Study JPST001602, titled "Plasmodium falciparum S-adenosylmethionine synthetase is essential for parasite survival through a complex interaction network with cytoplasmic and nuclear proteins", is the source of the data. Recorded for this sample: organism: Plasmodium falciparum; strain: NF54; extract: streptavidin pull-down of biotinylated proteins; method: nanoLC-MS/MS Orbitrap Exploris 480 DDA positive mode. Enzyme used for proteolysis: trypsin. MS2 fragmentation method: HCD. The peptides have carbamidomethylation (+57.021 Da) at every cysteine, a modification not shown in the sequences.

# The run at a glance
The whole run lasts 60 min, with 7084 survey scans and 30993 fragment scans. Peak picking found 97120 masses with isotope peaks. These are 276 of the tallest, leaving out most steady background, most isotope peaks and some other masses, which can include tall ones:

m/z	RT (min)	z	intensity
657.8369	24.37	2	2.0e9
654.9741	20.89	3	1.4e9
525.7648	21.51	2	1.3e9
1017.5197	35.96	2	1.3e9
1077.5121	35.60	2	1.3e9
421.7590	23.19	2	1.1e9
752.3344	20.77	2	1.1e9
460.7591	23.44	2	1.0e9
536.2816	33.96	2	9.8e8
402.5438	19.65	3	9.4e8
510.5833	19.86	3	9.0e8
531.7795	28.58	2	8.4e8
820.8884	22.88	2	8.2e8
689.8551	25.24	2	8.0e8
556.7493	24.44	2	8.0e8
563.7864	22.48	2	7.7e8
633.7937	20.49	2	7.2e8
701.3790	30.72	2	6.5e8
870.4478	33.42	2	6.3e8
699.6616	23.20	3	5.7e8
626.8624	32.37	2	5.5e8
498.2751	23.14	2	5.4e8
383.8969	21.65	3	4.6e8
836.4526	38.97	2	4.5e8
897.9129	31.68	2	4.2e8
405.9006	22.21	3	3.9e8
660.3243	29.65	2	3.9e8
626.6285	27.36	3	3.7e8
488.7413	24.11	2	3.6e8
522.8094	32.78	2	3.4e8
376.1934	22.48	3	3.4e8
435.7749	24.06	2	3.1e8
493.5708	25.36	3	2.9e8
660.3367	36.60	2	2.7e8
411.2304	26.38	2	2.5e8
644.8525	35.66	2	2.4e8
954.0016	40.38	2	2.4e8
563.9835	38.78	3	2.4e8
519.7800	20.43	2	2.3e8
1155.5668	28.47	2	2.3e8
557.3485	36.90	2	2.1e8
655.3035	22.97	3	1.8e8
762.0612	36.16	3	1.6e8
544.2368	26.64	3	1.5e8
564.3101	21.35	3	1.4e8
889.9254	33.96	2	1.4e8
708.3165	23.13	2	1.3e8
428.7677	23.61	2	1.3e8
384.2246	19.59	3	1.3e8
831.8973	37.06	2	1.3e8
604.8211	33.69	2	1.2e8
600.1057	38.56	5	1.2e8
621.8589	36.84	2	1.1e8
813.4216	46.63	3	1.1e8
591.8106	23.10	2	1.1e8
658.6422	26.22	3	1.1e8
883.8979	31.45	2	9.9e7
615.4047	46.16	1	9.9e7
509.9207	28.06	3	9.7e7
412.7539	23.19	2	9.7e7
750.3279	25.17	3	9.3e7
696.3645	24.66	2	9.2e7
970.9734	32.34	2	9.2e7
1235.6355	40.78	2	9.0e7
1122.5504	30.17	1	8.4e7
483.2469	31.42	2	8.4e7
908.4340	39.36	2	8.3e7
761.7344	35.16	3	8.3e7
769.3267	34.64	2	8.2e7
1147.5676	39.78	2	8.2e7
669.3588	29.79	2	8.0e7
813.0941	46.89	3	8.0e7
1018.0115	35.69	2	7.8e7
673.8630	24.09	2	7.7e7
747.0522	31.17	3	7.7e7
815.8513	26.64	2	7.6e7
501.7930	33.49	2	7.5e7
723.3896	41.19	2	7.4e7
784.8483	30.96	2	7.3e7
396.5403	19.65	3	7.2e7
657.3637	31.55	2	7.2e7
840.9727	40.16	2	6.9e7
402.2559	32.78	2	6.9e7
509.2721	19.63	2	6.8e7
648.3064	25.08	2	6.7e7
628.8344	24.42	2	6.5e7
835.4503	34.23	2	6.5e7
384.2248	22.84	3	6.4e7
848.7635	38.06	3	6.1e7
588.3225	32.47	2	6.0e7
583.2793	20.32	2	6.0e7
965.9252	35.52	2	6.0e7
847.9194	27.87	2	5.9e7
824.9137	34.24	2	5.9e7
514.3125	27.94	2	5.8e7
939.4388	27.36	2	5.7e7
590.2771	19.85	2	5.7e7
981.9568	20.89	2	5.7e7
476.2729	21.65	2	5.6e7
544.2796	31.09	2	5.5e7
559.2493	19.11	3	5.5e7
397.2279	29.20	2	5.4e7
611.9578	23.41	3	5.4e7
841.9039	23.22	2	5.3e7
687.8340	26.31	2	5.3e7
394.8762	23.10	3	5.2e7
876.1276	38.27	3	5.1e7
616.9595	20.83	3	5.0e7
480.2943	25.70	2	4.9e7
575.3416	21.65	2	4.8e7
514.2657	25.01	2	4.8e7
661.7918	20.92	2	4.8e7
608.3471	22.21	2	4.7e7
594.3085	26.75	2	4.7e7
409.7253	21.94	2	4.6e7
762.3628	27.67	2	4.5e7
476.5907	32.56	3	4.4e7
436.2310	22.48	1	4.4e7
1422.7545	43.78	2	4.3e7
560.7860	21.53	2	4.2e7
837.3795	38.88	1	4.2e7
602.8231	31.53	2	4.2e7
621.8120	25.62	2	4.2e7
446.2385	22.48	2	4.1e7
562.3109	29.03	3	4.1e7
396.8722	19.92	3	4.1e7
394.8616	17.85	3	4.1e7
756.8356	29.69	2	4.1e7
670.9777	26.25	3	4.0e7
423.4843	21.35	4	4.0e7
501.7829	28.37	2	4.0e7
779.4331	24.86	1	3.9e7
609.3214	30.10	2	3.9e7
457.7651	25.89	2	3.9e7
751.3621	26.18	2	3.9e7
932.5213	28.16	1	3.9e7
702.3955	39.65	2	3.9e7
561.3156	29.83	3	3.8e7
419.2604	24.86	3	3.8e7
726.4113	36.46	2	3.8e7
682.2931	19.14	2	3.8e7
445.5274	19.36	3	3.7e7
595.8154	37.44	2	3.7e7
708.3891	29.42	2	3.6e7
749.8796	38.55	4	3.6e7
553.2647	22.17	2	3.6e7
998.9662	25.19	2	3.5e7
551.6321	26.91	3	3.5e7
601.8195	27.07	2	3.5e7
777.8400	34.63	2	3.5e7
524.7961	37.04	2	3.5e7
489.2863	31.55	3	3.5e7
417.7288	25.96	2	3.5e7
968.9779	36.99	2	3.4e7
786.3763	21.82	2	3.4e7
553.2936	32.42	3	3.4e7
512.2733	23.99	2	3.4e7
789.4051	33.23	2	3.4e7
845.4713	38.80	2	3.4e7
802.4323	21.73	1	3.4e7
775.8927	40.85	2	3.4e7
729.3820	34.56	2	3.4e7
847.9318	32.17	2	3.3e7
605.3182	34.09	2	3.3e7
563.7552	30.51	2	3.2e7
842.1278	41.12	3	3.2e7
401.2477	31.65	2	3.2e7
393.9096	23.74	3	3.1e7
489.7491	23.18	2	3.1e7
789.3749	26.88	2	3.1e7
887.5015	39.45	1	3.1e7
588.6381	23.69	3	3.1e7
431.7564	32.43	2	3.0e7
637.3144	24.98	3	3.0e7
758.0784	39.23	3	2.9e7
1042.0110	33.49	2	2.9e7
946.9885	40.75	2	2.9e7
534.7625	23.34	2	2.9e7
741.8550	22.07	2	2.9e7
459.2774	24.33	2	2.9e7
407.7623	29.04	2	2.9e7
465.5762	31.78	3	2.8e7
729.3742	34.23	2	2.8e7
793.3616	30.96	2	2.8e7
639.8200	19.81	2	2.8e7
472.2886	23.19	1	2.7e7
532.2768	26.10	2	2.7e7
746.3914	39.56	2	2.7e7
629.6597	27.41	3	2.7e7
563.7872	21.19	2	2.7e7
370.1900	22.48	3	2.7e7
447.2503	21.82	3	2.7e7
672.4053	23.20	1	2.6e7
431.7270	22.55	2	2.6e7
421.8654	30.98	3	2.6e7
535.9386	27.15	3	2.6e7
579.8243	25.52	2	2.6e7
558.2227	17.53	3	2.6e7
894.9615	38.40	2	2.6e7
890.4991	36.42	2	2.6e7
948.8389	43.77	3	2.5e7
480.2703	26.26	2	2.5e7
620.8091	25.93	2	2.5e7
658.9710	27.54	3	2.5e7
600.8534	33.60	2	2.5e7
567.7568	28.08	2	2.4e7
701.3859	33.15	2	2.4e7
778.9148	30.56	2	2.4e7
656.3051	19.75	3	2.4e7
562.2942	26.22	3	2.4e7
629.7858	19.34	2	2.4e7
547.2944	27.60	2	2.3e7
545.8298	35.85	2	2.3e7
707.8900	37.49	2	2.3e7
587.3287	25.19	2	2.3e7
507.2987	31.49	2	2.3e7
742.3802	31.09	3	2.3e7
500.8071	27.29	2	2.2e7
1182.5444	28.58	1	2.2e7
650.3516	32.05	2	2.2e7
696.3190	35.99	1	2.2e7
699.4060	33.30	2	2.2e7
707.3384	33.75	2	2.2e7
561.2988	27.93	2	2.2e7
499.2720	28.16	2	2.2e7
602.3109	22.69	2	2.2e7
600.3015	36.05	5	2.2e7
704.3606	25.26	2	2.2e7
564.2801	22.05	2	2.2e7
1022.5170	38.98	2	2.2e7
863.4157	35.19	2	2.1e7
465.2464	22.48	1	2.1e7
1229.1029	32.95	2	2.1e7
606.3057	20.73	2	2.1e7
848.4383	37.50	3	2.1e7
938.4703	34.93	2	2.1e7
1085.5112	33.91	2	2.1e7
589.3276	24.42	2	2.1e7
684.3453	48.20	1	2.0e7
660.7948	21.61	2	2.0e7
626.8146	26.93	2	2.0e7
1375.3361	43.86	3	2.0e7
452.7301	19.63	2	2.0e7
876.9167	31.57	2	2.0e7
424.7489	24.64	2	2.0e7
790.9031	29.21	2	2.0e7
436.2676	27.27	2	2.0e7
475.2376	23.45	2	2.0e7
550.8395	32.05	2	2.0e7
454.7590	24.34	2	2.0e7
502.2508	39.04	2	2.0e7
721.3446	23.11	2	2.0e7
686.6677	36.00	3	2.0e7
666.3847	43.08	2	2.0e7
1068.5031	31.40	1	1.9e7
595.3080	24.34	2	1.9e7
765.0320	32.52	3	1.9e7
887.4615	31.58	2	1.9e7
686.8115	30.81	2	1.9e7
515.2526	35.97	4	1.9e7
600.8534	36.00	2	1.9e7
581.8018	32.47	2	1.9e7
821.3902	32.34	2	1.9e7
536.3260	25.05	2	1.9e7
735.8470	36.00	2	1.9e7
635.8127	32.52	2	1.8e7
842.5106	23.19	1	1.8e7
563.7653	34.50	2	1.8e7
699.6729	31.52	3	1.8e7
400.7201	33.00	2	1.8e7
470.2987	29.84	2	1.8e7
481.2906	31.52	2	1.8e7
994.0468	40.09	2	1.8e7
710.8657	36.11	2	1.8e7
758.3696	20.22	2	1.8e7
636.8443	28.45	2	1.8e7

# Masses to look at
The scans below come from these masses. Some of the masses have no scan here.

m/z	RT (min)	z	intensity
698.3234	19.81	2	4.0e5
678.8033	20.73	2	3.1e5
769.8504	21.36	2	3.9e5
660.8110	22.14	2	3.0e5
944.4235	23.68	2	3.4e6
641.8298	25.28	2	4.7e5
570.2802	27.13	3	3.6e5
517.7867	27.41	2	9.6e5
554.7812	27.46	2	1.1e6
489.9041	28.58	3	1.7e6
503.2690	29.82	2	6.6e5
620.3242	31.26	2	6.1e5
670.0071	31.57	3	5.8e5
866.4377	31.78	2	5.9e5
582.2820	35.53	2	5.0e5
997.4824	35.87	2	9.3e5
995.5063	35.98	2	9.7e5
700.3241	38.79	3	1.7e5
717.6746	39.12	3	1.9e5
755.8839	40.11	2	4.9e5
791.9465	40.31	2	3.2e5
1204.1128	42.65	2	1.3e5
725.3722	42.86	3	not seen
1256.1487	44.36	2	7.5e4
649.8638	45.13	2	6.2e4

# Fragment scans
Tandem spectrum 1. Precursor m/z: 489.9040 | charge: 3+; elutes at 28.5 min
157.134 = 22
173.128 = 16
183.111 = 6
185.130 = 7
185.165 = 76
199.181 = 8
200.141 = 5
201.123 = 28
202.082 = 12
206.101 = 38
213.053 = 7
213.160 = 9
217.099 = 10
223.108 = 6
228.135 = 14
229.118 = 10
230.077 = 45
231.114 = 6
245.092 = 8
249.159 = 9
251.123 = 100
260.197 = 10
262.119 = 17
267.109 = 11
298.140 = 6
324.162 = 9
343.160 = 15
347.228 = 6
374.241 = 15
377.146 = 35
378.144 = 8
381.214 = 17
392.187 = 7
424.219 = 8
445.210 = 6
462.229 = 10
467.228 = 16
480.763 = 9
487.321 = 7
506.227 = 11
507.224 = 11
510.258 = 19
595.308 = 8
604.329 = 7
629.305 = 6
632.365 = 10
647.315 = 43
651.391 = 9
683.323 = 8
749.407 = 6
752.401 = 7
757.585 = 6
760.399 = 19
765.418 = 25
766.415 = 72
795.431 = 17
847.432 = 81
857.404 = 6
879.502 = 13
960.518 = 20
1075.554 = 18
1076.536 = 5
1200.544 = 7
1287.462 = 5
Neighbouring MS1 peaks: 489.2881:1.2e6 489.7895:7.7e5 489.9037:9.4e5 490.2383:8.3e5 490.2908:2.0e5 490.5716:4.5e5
Marked peaks: 381.214 is y3 +SFK | 510.258 is y4 +E | 647.315 is y5 +H | 324.162 is y5(2+) | 760.399 is y6 +I | 847.432 is y7 +S | 424.219 is y7(2+) | 960.518 is y8 +I | 480.763 is y8(2+) | 1075.554 is y9 +D | 629.305 is y5-H2O | 251.123 is a2 | 343.160 is NDI internal | 377.146 is FND internal | 467.228 is SIHE internal
Possible peptides:
#1 MFNDISIHESFK (confidence 99%)

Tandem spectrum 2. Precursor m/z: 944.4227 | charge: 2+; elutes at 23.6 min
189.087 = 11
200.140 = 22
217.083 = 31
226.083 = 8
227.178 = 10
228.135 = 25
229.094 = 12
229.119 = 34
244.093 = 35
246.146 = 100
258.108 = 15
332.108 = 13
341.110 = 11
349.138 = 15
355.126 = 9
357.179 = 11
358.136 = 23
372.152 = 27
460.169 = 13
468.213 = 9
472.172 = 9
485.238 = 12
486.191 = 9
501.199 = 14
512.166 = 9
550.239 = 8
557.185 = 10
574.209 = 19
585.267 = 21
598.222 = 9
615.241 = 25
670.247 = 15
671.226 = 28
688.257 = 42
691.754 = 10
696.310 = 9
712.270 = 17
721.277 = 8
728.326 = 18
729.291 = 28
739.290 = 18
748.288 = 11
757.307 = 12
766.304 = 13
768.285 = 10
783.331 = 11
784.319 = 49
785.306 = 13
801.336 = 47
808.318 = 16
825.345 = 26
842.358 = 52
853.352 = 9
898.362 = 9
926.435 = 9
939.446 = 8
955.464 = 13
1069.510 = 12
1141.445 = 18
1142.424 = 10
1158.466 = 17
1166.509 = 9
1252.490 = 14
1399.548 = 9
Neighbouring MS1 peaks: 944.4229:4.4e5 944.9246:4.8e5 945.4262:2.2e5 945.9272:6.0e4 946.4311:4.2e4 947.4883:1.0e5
Marked peaks: 246.146 is y2 +LN | 217.083 is b2 +SE | 332.108 is b3 +D | 460.169 is b4 +Q | 574.209 is b5 +N | 688.257 is b6 +N | 801.336 is b7 +I | 1158.466 is b10 +NNE | 228.135 is y2-H2O | 229.119 is y2-NH3 | 955.464 is y8-H2O | 1069.510 is y9-H2O | 557.185 is b5-NH3 | 670.247 is b6-H2O | 671.226 is b6-NH3 | 783.331 is b7-H2O | 784.319 is b7-NH3 | 898.362 is b8-NH3 | 1141.445 is b10-NH3 | 189.087 is a2 | 227.178 is IL internal | 229.094 is NN internal | 244.093 is DQ internal | 258.108 is EQ internal | 357.179 is ENI internal | 358.136 is DQN internal | 372.152 is NEQ internal | 485.238 is QENI internal | 486.191 is NNEQ internal
Possible peptides:
#1 SEDQNNINNEQENILN (confidence 99%)

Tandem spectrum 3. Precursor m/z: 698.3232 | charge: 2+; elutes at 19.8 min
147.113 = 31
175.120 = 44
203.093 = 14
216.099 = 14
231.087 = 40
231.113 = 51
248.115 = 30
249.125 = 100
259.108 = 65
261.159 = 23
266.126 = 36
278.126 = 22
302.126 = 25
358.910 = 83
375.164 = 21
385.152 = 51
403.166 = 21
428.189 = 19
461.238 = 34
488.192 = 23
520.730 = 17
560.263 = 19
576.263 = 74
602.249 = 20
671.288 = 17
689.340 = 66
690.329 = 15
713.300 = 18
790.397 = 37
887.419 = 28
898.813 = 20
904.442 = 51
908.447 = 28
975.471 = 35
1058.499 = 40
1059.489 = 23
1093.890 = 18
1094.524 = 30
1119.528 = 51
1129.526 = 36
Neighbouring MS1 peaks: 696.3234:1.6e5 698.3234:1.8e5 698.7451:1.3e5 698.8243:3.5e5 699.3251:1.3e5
Marked peaks: 147.113 is y1 +K | 261.159 is y2 +N | 461.238 is y4 +EA | 576.263 is y5 +D | 689.340 is y6 +I | 790.397 is y7 +T | 904.442 is y8 +N | 975.471 is y9 +A | 1119.528 is y11 +GS | 560.263 is y11(2+) | 887.419 is y8-NH3 | 259.108 is b2-H2O | 403.166 is b4-H2O | 249.125 is a2 | 216.099 is NT internal
Possible peptides:
#1 EFGSANTIDEANK (confidence 99%)

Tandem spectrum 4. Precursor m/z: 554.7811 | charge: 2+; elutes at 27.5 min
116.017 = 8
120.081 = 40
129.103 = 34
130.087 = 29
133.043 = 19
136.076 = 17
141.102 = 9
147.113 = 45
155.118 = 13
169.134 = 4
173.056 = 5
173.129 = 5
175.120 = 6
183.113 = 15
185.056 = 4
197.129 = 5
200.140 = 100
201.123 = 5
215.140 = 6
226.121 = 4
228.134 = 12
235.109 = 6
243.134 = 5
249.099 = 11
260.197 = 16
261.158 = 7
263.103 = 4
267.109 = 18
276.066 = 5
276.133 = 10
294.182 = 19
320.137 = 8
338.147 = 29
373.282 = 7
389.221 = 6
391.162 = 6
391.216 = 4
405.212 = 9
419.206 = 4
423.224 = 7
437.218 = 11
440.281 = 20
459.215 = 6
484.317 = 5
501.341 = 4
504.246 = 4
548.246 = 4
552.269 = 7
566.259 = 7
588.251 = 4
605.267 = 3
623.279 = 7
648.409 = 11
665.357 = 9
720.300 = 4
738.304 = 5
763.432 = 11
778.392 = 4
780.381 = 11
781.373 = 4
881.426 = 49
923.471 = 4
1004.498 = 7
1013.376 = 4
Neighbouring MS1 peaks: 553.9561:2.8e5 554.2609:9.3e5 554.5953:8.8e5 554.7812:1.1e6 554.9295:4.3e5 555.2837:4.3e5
Marked peaks: 147.113 is y1 +K | 294.182 is y2 +F | 423.224 is y3 +E | 552.269 is y4 +E | 665.357 is y5 +I | 780.381 is y6 +D | 881.426 is y7 +T | 228.134 is b2 +NI | 129.103 is y1-H2O | 130.087 is y1-NH3 | 405.212 is y3-H2O | 200.140 is a2 | 197.129 is IT-H2O internal | 215.140 is IT internal | 243.134 is IE internal | 120.081 is immonium F
Possible peptides:
#1 NITDIEEFK (confidence 99%)

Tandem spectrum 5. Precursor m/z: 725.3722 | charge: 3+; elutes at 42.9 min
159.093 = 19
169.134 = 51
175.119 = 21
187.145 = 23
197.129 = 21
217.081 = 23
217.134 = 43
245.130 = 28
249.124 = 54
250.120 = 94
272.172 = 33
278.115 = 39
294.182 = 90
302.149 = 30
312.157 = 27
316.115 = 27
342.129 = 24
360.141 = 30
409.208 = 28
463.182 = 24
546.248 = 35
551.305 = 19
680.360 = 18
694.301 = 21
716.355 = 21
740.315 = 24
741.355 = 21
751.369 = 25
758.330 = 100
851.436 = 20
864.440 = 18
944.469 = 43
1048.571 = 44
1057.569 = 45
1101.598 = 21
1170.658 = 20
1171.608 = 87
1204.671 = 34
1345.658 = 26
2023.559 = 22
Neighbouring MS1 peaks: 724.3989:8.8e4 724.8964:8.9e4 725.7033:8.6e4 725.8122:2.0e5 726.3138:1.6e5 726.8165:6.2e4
Marked peaks: no assignments
Possible peptides: unknown

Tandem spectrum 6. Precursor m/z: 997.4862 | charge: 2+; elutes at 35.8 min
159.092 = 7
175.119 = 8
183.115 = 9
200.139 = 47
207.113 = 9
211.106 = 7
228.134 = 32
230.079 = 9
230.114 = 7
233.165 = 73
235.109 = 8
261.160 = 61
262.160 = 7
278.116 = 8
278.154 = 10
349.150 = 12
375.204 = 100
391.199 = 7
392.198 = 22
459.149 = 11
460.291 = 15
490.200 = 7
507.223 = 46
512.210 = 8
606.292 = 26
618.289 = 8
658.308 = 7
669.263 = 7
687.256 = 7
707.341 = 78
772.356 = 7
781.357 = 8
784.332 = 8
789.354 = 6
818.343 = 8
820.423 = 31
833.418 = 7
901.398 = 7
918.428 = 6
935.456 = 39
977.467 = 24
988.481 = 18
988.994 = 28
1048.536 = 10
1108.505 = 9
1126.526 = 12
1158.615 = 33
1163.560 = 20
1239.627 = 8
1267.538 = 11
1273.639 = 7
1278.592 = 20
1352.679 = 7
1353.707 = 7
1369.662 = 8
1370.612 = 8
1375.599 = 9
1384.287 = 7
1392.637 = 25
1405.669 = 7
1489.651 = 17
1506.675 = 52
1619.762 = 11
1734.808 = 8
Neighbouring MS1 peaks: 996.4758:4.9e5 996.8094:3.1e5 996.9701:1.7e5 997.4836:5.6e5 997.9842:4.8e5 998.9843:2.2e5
Marked peaks: 278.154 is y2 +MK | 392.198 is y3 +N | 507.223 is y4 +D | 606.292 is y5 +V | 707.341 is y6 +T | 820.423 is y7 +I | 935.456 is y8 +D | 1048.536 is y9 +I | 1163.560 is y10 +D | 1278.592 is y11 +D | 1392.637 is y12 +N | 1506.675 is y13 +N | 1619.762 is y14 +I | 261.160 is b2 +FL | 375.204 is b3 +N | 490.200 is y4-NH3 | 918.428 is y8-NH3 | 1375.599 is y12-NH3 | 1489.651 is y13-NH3 | 233.165 is a2 | 988.481 is prec-H2O(2+) | 200.139 is LN-CO internal | 228.134 is LN internal | 230.079 is ND internal | 459.149 is NNDD internal
Possible peptides:
#1 FLNINNDDIDITVDNMK (confidence 99%)

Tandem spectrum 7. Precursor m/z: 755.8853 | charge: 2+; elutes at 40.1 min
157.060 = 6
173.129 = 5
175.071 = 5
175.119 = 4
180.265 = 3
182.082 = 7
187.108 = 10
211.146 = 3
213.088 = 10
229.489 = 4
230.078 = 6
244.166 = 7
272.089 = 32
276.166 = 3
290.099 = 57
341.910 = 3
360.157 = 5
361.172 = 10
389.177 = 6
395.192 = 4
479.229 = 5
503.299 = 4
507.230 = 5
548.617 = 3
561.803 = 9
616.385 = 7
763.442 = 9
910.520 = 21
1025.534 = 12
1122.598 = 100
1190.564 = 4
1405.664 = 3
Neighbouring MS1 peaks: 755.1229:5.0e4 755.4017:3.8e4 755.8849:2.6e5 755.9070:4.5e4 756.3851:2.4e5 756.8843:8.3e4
Marked peaks: 175.119 is y1 +R | 276.166 is y2 +T | 503.299 is y4 +NI | 616.385 is y5 +L | 763.442 is y6 +F | 910.520 is y7 +F | 1025.534 is y8 +D | 1122.598 is y9 +P | 561.803 is y9(2+) | 175.071 is b2 +SS | 290.099 is b3 +D | 157.060 is b2-H2O | 272.089 is b3-H2O | 213.088 is PD internal | 360.157 is PDF internal
Possible peptides:
#1 SSDVPDFFLNITR (confidence 99%)

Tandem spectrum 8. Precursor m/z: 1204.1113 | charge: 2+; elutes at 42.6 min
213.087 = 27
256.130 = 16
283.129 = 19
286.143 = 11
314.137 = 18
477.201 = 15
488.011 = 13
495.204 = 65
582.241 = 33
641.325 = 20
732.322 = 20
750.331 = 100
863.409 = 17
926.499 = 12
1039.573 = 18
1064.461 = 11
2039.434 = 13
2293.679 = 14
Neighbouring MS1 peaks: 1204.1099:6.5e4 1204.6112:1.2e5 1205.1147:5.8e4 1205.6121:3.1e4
Marked peaks: 283.129 is y2 +TY | 495.204 is y4 +PD | 582.241 is y5 +S | 750.331 is y7 +PA | 863.409 is y8 +L | 286.143 is b3 +GID | 641.325 is b6 +VQQ | 1039.573 is b10 | 477.201 is y4-H2O | 732.322 is y7-H2O | 213.087 is PD internal | 256.130 is PAS internal | 314.137 is PDT internal
Possible peptides:
#1 GIDVQQVSLVINYDLPASPDTY (confidence 90%)

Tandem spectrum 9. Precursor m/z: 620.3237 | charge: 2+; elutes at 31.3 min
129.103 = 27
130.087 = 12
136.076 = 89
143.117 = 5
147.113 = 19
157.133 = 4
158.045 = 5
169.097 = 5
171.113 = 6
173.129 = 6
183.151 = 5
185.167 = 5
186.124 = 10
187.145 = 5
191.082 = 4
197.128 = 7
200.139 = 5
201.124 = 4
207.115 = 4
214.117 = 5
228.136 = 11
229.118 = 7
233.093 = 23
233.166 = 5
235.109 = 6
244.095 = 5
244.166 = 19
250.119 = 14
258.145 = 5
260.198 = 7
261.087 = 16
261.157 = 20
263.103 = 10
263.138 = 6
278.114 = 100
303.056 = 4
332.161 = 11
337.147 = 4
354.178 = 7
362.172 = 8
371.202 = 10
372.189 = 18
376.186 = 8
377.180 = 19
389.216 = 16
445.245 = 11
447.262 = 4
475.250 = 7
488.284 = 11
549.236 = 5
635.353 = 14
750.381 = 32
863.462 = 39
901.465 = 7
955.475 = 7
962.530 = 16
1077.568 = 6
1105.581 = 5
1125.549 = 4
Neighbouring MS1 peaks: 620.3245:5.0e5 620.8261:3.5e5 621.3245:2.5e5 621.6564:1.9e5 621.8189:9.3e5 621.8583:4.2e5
Marked peaks: 147.113 is y1 +K | 261.157 is y2 +N | 389.216 is y3 +Q | 488.284 is y4 +V | 635.353 is y5 +F | 750.381 is y6 +D | 863.462 is y7 +I | 962.530 is y8 +V | 278.114 is b2 +YN | 377.180 is b3 +V | 129.103 is y1-H2O | 130.087 is y1-NH3 | 371.202 is y3-H2O | 372.189 is y3-NH3 | 261.087 is b2-NH3 | 250.119 is a2 | 186.124 is NV-CO internal | 200.139 is VQ-CO internal | 201.124 is ID-CO internal | 214.117 is NV internal | 228.136 is VQ internal | 229.118 is ID internal | 235.109 is DF-CO internal | 263.103 is DF internal | 362.172 is DFV internal | 376.186 is IDF internal | 136.076 is immonium Y
Possible peptides:
#1 YNVIDFVQNK (confidence 99%)

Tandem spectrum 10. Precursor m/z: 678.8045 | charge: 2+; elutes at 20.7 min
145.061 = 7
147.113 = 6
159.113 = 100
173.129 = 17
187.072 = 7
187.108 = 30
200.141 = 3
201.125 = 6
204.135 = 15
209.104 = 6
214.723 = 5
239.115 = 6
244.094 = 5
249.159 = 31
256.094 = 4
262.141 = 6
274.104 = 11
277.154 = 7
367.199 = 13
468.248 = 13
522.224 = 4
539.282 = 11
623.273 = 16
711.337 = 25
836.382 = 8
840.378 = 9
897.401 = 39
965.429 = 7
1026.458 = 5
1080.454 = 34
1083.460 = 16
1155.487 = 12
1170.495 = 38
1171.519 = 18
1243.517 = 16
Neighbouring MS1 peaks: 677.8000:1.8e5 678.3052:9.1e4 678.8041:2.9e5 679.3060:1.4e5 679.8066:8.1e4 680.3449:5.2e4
Marked peaks: 147.113 is y1 +K | 262.141 is y2 +D | 522.224 is y4 +ME | 623.273 is y5 +T | 836.382 is y7 +NV | 965.429 is y8 +E | 1080.454 is y9 +D | 1243.517 is y10 +Y | 277.154 is b2 +IY | 249.159 is a2
Possible peptides:
#1 IYDENVTMEDK (confidence 99%)

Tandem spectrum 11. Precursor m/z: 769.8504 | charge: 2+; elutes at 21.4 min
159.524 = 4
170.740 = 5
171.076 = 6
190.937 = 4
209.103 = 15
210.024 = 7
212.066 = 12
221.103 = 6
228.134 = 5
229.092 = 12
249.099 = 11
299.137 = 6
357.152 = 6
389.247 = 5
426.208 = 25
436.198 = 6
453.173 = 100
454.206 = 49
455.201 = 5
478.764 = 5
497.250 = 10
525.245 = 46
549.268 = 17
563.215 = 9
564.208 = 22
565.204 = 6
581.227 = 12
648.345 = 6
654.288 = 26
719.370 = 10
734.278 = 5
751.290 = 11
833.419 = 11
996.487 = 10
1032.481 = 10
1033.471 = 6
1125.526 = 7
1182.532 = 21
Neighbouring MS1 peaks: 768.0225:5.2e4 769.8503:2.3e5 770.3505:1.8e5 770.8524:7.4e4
Marked peaks: 549.268 is y4 | 648.345 is y5 +V | 719.370 is y6 +A | 833.419 is y7 +N | 996.487 is y8 +Y | 1125.526 is y9 +E | 1182.532 is y10 +G | 229.092 is b2 +NN | 357.152 is b3 +Q | 212.066 is b2-NH3
Possible peptides:
#1 NNQGEYNAVCEIK (confidence 99%)

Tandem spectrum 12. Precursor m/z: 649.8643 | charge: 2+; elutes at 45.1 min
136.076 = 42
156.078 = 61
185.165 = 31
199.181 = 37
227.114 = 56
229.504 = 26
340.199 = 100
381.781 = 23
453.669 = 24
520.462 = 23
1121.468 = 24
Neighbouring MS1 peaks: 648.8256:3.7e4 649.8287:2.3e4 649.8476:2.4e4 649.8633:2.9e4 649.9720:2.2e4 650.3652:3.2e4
Marked peaks: 340.199 is b3 +NKP
Possible peptides:
#1 NKPLDNKGEKR (confidence 60%)

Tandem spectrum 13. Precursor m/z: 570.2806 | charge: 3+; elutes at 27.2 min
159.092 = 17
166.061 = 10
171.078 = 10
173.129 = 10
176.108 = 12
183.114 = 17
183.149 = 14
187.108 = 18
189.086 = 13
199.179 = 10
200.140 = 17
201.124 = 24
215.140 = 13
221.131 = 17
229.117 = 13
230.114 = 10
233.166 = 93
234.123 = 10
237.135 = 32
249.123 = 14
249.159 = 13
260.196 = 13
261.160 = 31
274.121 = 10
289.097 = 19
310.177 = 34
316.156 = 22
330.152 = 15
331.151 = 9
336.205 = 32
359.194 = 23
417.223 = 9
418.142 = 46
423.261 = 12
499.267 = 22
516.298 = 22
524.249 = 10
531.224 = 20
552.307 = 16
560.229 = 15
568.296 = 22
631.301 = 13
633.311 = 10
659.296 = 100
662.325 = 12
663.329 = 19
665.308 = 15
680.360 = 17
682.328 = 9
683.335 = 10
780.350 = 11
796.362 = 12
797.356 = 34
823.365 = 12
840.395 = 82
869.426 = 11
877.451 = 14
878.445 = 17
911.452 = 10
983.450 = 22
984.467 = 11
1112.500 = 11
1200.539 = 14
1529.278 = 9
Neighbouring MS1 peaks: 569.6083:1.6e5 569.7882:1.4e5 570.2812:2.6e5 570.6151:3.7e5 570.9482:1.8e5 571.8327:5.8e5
Marked peaks: 310.177 is y2 +YK | 423.261 is y3 +I | 552.307 is y4 +E | 680.360 is y5 +Q | 840.395 is y6 +C | 237.135 is b2 +VH | 336.205 is b3 +V | 499.267 is b4 +Y | 659.296 is b5 +C | 330.152 is b5(2+) | 869.426 is b7 +PL | 663.329 is y5-NH3 | 823.365 is y6-NH3 | 796.362 is y12-H2O(2+) | 631.301 is a5 | 418.142 is CQE internal | 531.224 is LCQE internal | 560.229 is HVYC internal
Possible peptides:
#1 VHVYCPLCQEIYK (confidence 99%)

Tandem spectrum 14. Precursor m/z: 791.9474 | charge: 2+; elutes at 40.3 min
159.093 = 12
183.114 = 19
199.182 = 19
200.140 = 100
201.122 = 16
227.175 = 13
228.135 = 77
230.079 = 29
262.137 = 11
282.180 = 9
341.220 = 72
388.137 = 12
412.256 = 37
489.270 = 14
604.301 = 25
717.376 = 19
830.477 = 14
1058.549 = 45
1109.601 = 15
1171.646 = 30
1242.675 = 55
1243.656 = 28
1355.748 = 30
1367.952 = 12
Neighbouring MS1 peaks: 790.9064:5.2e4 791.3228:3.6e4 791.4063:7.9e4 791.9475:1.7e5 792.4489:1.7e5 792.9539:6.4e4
Marked peaks: 262.137 is y2 +DK | 489.270 is y4 +QV | 604.301 is y5 +D | 717.376 is y6 +I | 830.477 is y7 +L | 1058.549 is y9 +NN | 1171.646 is y10 +I | 1242.675 is y11 +A | 1355.748 is y12 +L | 228.135 is b2 +NL | 341.220 is b3 +L | 412.256 is b4 +A | 200.140 is a2 | 199.182 is LL-CO internal | 227.175 is LL internal
Possible peptides:
#1 NLLAINNLIDQVDK (confidence 99%)

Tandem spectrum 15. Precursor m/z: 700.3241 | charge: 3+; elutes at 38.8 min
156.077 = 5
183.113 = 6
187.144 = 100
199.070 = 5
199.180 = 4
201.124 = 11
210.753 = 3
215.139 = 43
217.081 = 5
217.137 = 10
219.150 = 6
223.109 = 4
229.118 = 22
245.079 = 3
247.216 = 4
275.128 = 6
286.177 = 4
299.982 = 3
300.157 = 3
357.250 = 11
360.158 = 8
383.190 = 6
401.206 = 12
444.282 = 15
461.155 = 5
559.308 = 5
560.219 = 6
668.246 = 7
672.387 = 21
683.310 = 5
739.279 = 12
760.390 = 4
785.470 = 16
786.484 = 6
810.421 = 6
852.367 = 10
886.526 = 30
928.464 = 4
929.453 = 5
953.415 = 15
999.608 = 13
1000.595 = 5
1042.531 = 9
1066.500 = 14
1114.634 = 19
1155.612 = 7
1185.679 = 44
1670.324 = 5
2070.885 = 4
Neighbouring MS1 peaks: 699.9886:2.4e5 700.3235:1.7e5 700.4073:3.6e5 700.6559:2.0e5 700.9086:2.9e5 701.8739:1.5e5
Marked peaks: no assignments
Possible peptides: no peptide assigned
Seems to contain ions of: TLADLTLLDSPIK [z=2] - 215.139 is b2 | 286.177 is b3 | 357.250 is y3 | 401.206 is b4 | 444.282 is y4 | 559.308 is y5 | 886.526 is y8 | 999.608 is y9 | 1114.634 is y10 | 1185.679 is y11

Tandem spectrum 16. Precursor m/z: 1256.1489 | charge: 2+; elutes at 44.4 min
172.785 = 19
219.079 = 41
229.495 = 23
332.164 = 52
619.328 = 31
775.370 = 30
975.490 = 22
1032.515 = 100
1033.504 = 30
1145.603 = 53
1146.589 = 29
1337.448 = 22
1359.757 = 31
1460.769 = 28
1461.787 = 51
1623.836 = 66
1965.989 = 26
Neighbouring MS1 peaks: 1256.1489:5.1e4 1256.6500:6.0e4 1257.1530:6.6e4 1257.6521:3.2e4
Marked peaks: 619.328 is y5 | 975.490 is y8 +ENI | 1032.515 is y9 +G | 1145.603 is y10 +I | 1460.769 is y13 +TTI | 1623.836 is y14 +Y | 1965.989 is y17 +DNL | 219.079 is b2 +SM | 332.164 is b3 +I | 775.370 is b7 | 1033.504 is b9-H2O
Possible peptides:
#1 SMIITDNLYTTIIGENINMNLK (confidence 90%)

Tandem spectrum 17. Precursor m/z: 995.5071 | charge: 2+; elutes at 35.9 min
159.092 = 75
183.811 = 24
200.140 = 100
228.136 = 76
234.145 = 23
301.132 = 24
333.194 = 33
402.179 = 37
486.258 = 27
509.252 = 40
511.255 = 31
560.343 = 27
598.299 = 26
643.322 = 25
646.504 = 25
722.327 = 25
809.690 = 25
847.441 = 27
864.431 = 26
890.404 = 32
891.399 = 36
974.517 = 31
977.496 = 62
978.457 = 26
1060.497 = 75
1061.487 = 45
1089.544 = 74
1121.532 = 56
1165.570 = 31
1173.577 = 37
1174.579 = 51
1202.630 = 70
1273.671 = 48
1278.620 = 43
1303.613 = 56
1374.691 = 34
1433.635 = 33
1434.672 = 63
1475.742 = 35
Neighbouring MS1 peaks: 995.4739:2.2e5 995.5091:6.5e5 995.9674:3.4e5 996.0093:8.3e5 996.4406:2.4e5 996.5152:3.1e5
Marked peaks: 560.343 is y5 | 974.517 is y9 | 1089.544 is y10 +N(deam) | 1202.630 is y11 +L | 1273.671 is y12 +A | 301.132 is b2 +WN | 402.179 is b3 +T | 598.299 is b5-H2O | 159.092 is immonium W
Possible peptides:
#1 WNTLTTALN(deam)GIEDSLNVK (confidence 90%)

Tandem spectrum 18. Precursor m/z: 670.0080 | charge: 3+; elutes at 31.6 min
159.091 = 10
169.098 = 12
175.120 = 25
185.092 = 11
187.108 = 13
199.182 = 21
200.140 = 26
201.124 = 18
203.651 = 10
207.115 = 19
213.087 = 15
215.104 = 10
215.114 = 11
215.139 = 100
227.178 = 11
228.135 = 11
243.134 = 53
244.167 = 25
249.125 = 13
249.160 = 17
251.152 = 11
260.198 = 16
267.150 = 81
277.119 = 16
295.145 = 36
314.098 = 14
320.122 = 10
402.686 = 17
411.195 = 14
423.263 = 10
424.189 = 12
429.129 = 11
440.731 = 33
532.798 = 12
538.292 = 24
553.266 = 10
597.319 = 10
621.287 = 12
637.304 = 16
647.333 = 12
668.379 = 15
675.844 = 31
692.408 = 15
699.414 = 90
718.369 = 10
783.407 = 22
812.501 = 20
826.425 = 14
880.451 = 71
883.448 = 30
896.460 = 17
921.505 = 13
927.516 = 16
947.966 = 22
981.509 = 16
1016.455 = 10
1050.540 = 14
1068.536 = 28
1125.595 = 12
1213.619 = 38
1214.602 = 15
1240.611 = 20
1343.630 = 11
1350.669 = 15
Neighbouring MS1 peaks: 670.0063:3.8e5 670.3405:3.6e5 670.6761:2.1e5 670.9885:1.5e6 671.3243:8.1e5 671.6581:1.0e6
Marked peaks: 260.198 is y2 +IK | 423.263 is y3 +Y | 538.292 is y4 +D | 921.505 is y8 | 1050.540 is y9 +E | 1213.619 is y10 +Y | 1350.669 is y11 +H | 675.844 is y11(2+) | 826.425 is y14(2+) +STL | 883.448 is y15(2+) +N | 947.966 is y16(2+) +E | 243.134 is b2 +LE | 621.287 is b11-NH3(2+) | 215.139 is a2
Possible peptides:
#1 LENSTLHYEGNLVDYIK (confidence 99%)

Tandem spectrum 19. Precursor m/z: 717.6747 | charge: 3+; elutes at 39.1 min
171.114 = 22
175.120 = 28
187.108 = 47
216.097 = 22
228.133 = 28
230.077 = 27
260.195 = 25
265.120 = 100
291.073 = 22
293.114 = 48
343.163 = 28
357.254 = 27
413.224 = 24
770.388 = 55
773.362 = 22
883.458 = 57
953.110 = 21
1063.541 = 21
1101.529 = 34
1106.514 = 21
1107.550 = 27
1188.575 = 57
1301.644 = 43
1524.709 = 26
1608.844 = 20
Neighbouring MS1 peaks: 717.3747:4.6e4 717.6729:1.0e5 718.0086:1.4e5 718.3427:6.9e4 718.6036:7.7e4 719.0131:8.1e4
Marked peaks: 175.120 is y1 +R | 413.224 is y3 +HT | 770.388 is y6 +DEL | 883.458 is y7 +L | 1101.529 is y9 +SM | 1188.575 is y10 +S | 1301.644 is y11 +L | 293.114 is b2 +YE | 265.120 is a2 | 216.097 is NT internal | 228.133 is LN internal | 230.077 is ND internal | 343.163 is NDL internal
Possible peptides:
#1 YENDLNTLSSMLDELHTR (confidence 90%)

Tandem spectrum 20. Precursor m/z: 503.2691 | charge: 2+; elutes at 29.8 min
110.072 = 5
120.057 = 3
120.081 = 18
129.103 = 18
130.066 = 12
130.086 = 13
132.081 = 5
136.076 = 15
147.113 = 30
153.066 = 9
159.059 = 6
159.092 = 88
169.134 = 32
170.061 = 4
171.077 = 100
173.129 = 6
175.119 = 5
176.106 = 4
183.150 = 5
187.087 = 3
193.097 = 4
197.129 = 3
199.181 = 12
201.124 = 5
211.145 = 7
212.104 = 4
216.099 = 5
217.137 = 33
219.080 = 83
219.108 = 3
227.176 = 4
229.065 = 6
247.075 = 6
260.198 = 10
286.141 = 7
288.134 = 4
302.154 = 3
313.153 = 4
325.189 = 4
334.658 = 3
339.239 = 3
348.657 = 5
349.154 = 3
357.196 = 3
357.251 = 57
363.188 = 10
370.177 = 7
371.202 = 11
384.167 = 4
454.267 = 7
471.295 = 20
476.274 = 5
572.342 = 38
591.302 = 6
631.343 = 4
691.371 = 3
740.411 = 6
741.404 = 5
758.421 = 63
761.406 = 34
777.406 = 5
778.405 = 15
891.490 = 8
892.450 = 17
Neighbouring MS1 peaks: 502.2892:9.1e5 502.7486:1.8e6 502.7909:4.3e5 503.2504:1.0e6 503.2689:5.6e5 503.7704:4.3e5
Marked peaks: 147.113 is y1 +K | 363.188 is y3 +TD | 476.274 is y4 +I | 591.302 is y5 +D | 761.406 is y7 +GL | 892.450 is y8 +M | 302.154 is b3 +IMG | 129.103 is y1-H2O | 130.086 is y1-NH3 | 217.137 is a2
Possible peptides:
#1 IMGLDITDK (confidence 99%)

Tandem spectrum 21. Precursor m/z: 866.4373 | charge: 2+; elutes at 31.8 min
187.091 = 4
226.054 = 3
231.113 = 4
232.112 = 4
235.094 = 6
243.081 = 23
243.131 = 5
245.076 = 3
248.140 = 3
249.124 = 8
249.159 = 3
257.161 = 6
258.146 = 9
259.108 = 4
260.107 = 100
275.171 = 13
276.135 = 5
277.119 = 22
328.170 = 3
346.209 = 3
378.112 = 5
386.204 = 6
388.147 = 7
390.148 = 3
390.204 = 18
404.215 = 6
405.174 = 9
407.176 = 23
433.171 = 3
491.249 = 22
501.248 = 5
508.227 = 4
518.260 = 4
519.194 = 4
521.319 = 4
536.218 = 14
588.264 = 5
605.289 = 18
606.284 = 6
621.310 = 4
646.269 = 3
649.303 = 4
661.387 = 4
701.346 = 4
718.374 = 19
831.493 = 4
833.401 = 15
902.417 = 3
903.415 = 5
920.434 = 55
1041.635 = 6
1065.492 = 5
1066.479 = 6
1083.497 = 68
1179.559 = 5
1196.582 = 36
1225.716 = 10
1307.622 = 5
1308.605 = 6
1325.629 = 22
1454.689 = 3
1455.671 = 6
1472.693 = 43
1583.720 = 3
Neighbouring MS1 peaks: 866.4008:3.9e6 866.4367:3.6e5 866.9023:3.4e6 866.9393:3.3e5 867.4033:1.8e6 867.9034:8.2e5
Marked peaks: 275.171 is y2 +QK | 346.209 is y3 +A | 661.387 is y6 +TTI | 831.493 is y8 +AV | 1041.635 is y10 +PI | 521.319 is y10(2+) | 1225.716 is y12 +PS | 378.112 is b3 +MMD | 257.161 is y2-H2O | 258.146 is y2-NH3 | 245.076 is b2-H2O | 235.094 is a2
Possible peptides:
#1 MMDEPSPIAVTTIAQK (confidence 80%)

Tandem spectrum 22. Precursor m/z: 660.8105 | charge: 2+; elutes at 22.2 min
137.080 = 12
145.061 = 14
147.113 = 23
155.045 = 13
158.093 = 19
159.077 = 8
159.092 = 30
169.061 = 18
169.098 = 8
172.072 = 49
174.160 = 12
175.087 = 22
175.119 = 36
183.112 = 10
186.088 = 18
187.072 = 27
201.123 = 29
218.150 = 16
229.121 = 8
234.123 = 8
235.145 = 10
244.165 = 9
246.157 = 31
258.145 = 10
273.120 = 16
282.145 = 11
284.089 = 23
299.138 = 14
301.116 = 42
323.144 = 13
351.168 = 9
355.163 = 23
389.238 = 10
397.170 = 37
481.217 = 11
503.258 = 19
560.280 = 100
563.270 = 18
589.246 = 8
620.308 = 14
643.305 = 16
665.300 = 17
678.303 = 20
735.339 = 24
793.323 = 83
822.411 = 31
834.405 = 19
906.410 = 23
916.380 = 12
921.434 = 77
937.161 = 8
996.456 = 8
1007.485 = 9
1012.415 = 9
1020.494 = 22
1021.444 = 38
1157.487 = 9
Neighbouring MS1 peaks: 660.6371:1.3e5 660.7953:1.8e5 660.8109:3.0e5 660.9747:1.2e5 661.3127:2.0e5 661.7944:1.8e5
Marked peaks: 147.113 is y1 +K | 389.238 is y3 +LE | 620.308 is y5 +CA | 735.339 is y6 +D | 834.405 is y7 +V | 921.434 is y8 +S | 1020.494 is y9 +V | 172.072 is b2 +GN | 301.116 is b3 +E | 258.145 is y2-H2O | 155.045 is b2-NH3 | 284.089 is b3-NH3 | 1157.487 is b11-NH3 | 273.120 is a3
Possible peptides:
#1 GNEVSVDCALEK (confidence 99%)

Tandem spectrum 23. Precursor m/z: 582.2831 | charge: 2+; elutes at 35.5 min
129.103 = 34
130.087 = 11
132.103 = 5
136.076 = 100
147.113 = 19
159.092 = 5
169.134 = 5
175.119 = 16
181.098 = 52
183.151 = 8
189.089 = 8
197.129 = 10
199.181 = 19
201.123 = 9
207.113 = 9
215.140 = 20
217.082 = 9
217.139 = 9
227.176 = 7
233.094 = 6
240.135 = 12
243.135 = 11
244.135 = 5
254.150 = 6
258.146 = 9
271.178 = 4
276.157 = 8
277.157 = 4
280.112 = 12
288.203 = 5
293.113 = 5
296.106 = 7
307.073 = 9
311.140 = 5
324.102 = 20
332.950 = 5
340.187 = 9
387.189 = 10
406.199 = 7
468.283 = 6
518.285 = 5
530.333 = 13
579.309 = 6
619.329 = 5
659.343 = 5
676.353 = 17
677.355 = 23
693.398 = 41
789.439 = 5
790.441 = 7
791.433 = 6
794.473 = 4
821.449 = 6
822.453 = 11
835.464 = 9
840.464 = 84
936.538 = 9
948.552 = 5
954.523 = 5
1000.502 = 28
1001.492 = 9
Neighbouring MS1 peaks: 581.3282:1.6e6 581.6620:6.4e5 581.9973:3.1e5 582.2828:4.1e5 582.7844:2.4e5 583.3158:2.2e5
Marked peaks: 175.119 is y1 +R | 288.203 is y2 +L | 530.333 is y4 +EL | 693.398 is y5 +Y | 840.464 is y6 +F | 1000.502 is y7 +C | 324.102 is b2 +YC | 271.178 is y2-NH3 | 822.453 is y6-H2O | 296.106 is a2 | 199.181 is LL-CO internal | 227.176 is LL internal | 293.113 is YE internal | 311.140 is FY internal | 406.199 is YEL internal | 136.076 is immonium Y
Possible peptides:
#1 YCFYELLR (confidence 99%)
Probably co-isolated: EIEKPLELLGTIEEK [z=3] - 147.113 is y1 | 243.135 is b2 | 276.157 is y2 | 518.285 is y4 | 619.329 is y5 | 676.353 is y6 | 789.439 is y7

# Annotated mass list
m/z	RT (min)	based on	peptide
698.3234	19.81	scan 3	EFGSANTIDEANK
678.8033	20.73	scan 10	IYDENVTMEDK
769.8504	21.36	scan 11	NNQGEYNAVCEIK
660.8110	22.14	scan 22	GNEVSVDCALEK
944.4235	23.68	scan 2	SEDQNNINNEQENILN
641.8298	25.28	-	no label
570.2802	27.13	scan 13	VHVYCPLCQEIYK
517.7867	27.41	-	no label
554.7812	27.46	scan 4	NITDIEEFK
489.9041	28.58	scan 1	MFNDISIHESFK
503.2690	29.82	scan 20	IMGLDITDK
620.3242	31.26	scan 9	YNVIDFVQNK
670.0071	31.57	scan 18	LENSTLHYEGNLVDYIK
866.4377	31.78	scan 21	MMDEPSPIAVTTIAQK (uncertain)
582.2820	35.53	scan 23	YCFYELLR
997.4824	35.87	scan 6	FLNINNDDIDITVDNMK
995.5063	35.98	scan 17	WNTLTTALN(deam)GIEDSLNVK
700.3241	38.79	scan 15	no label
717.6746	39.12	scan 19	YENDLNTLSSMLDELHTR
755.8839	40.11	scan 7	SSDVPDFFLNITR
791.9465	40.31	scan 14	NLLAINNLIDQVDK
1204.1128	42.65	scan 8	GIDVQQVSLVINYDLPASPDTY
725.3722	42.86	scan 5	no label
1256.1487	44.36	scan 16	SMIITDNLYTTIIGENINMNLK
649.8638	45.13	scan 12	NKPLDNKGEKR (uncertain)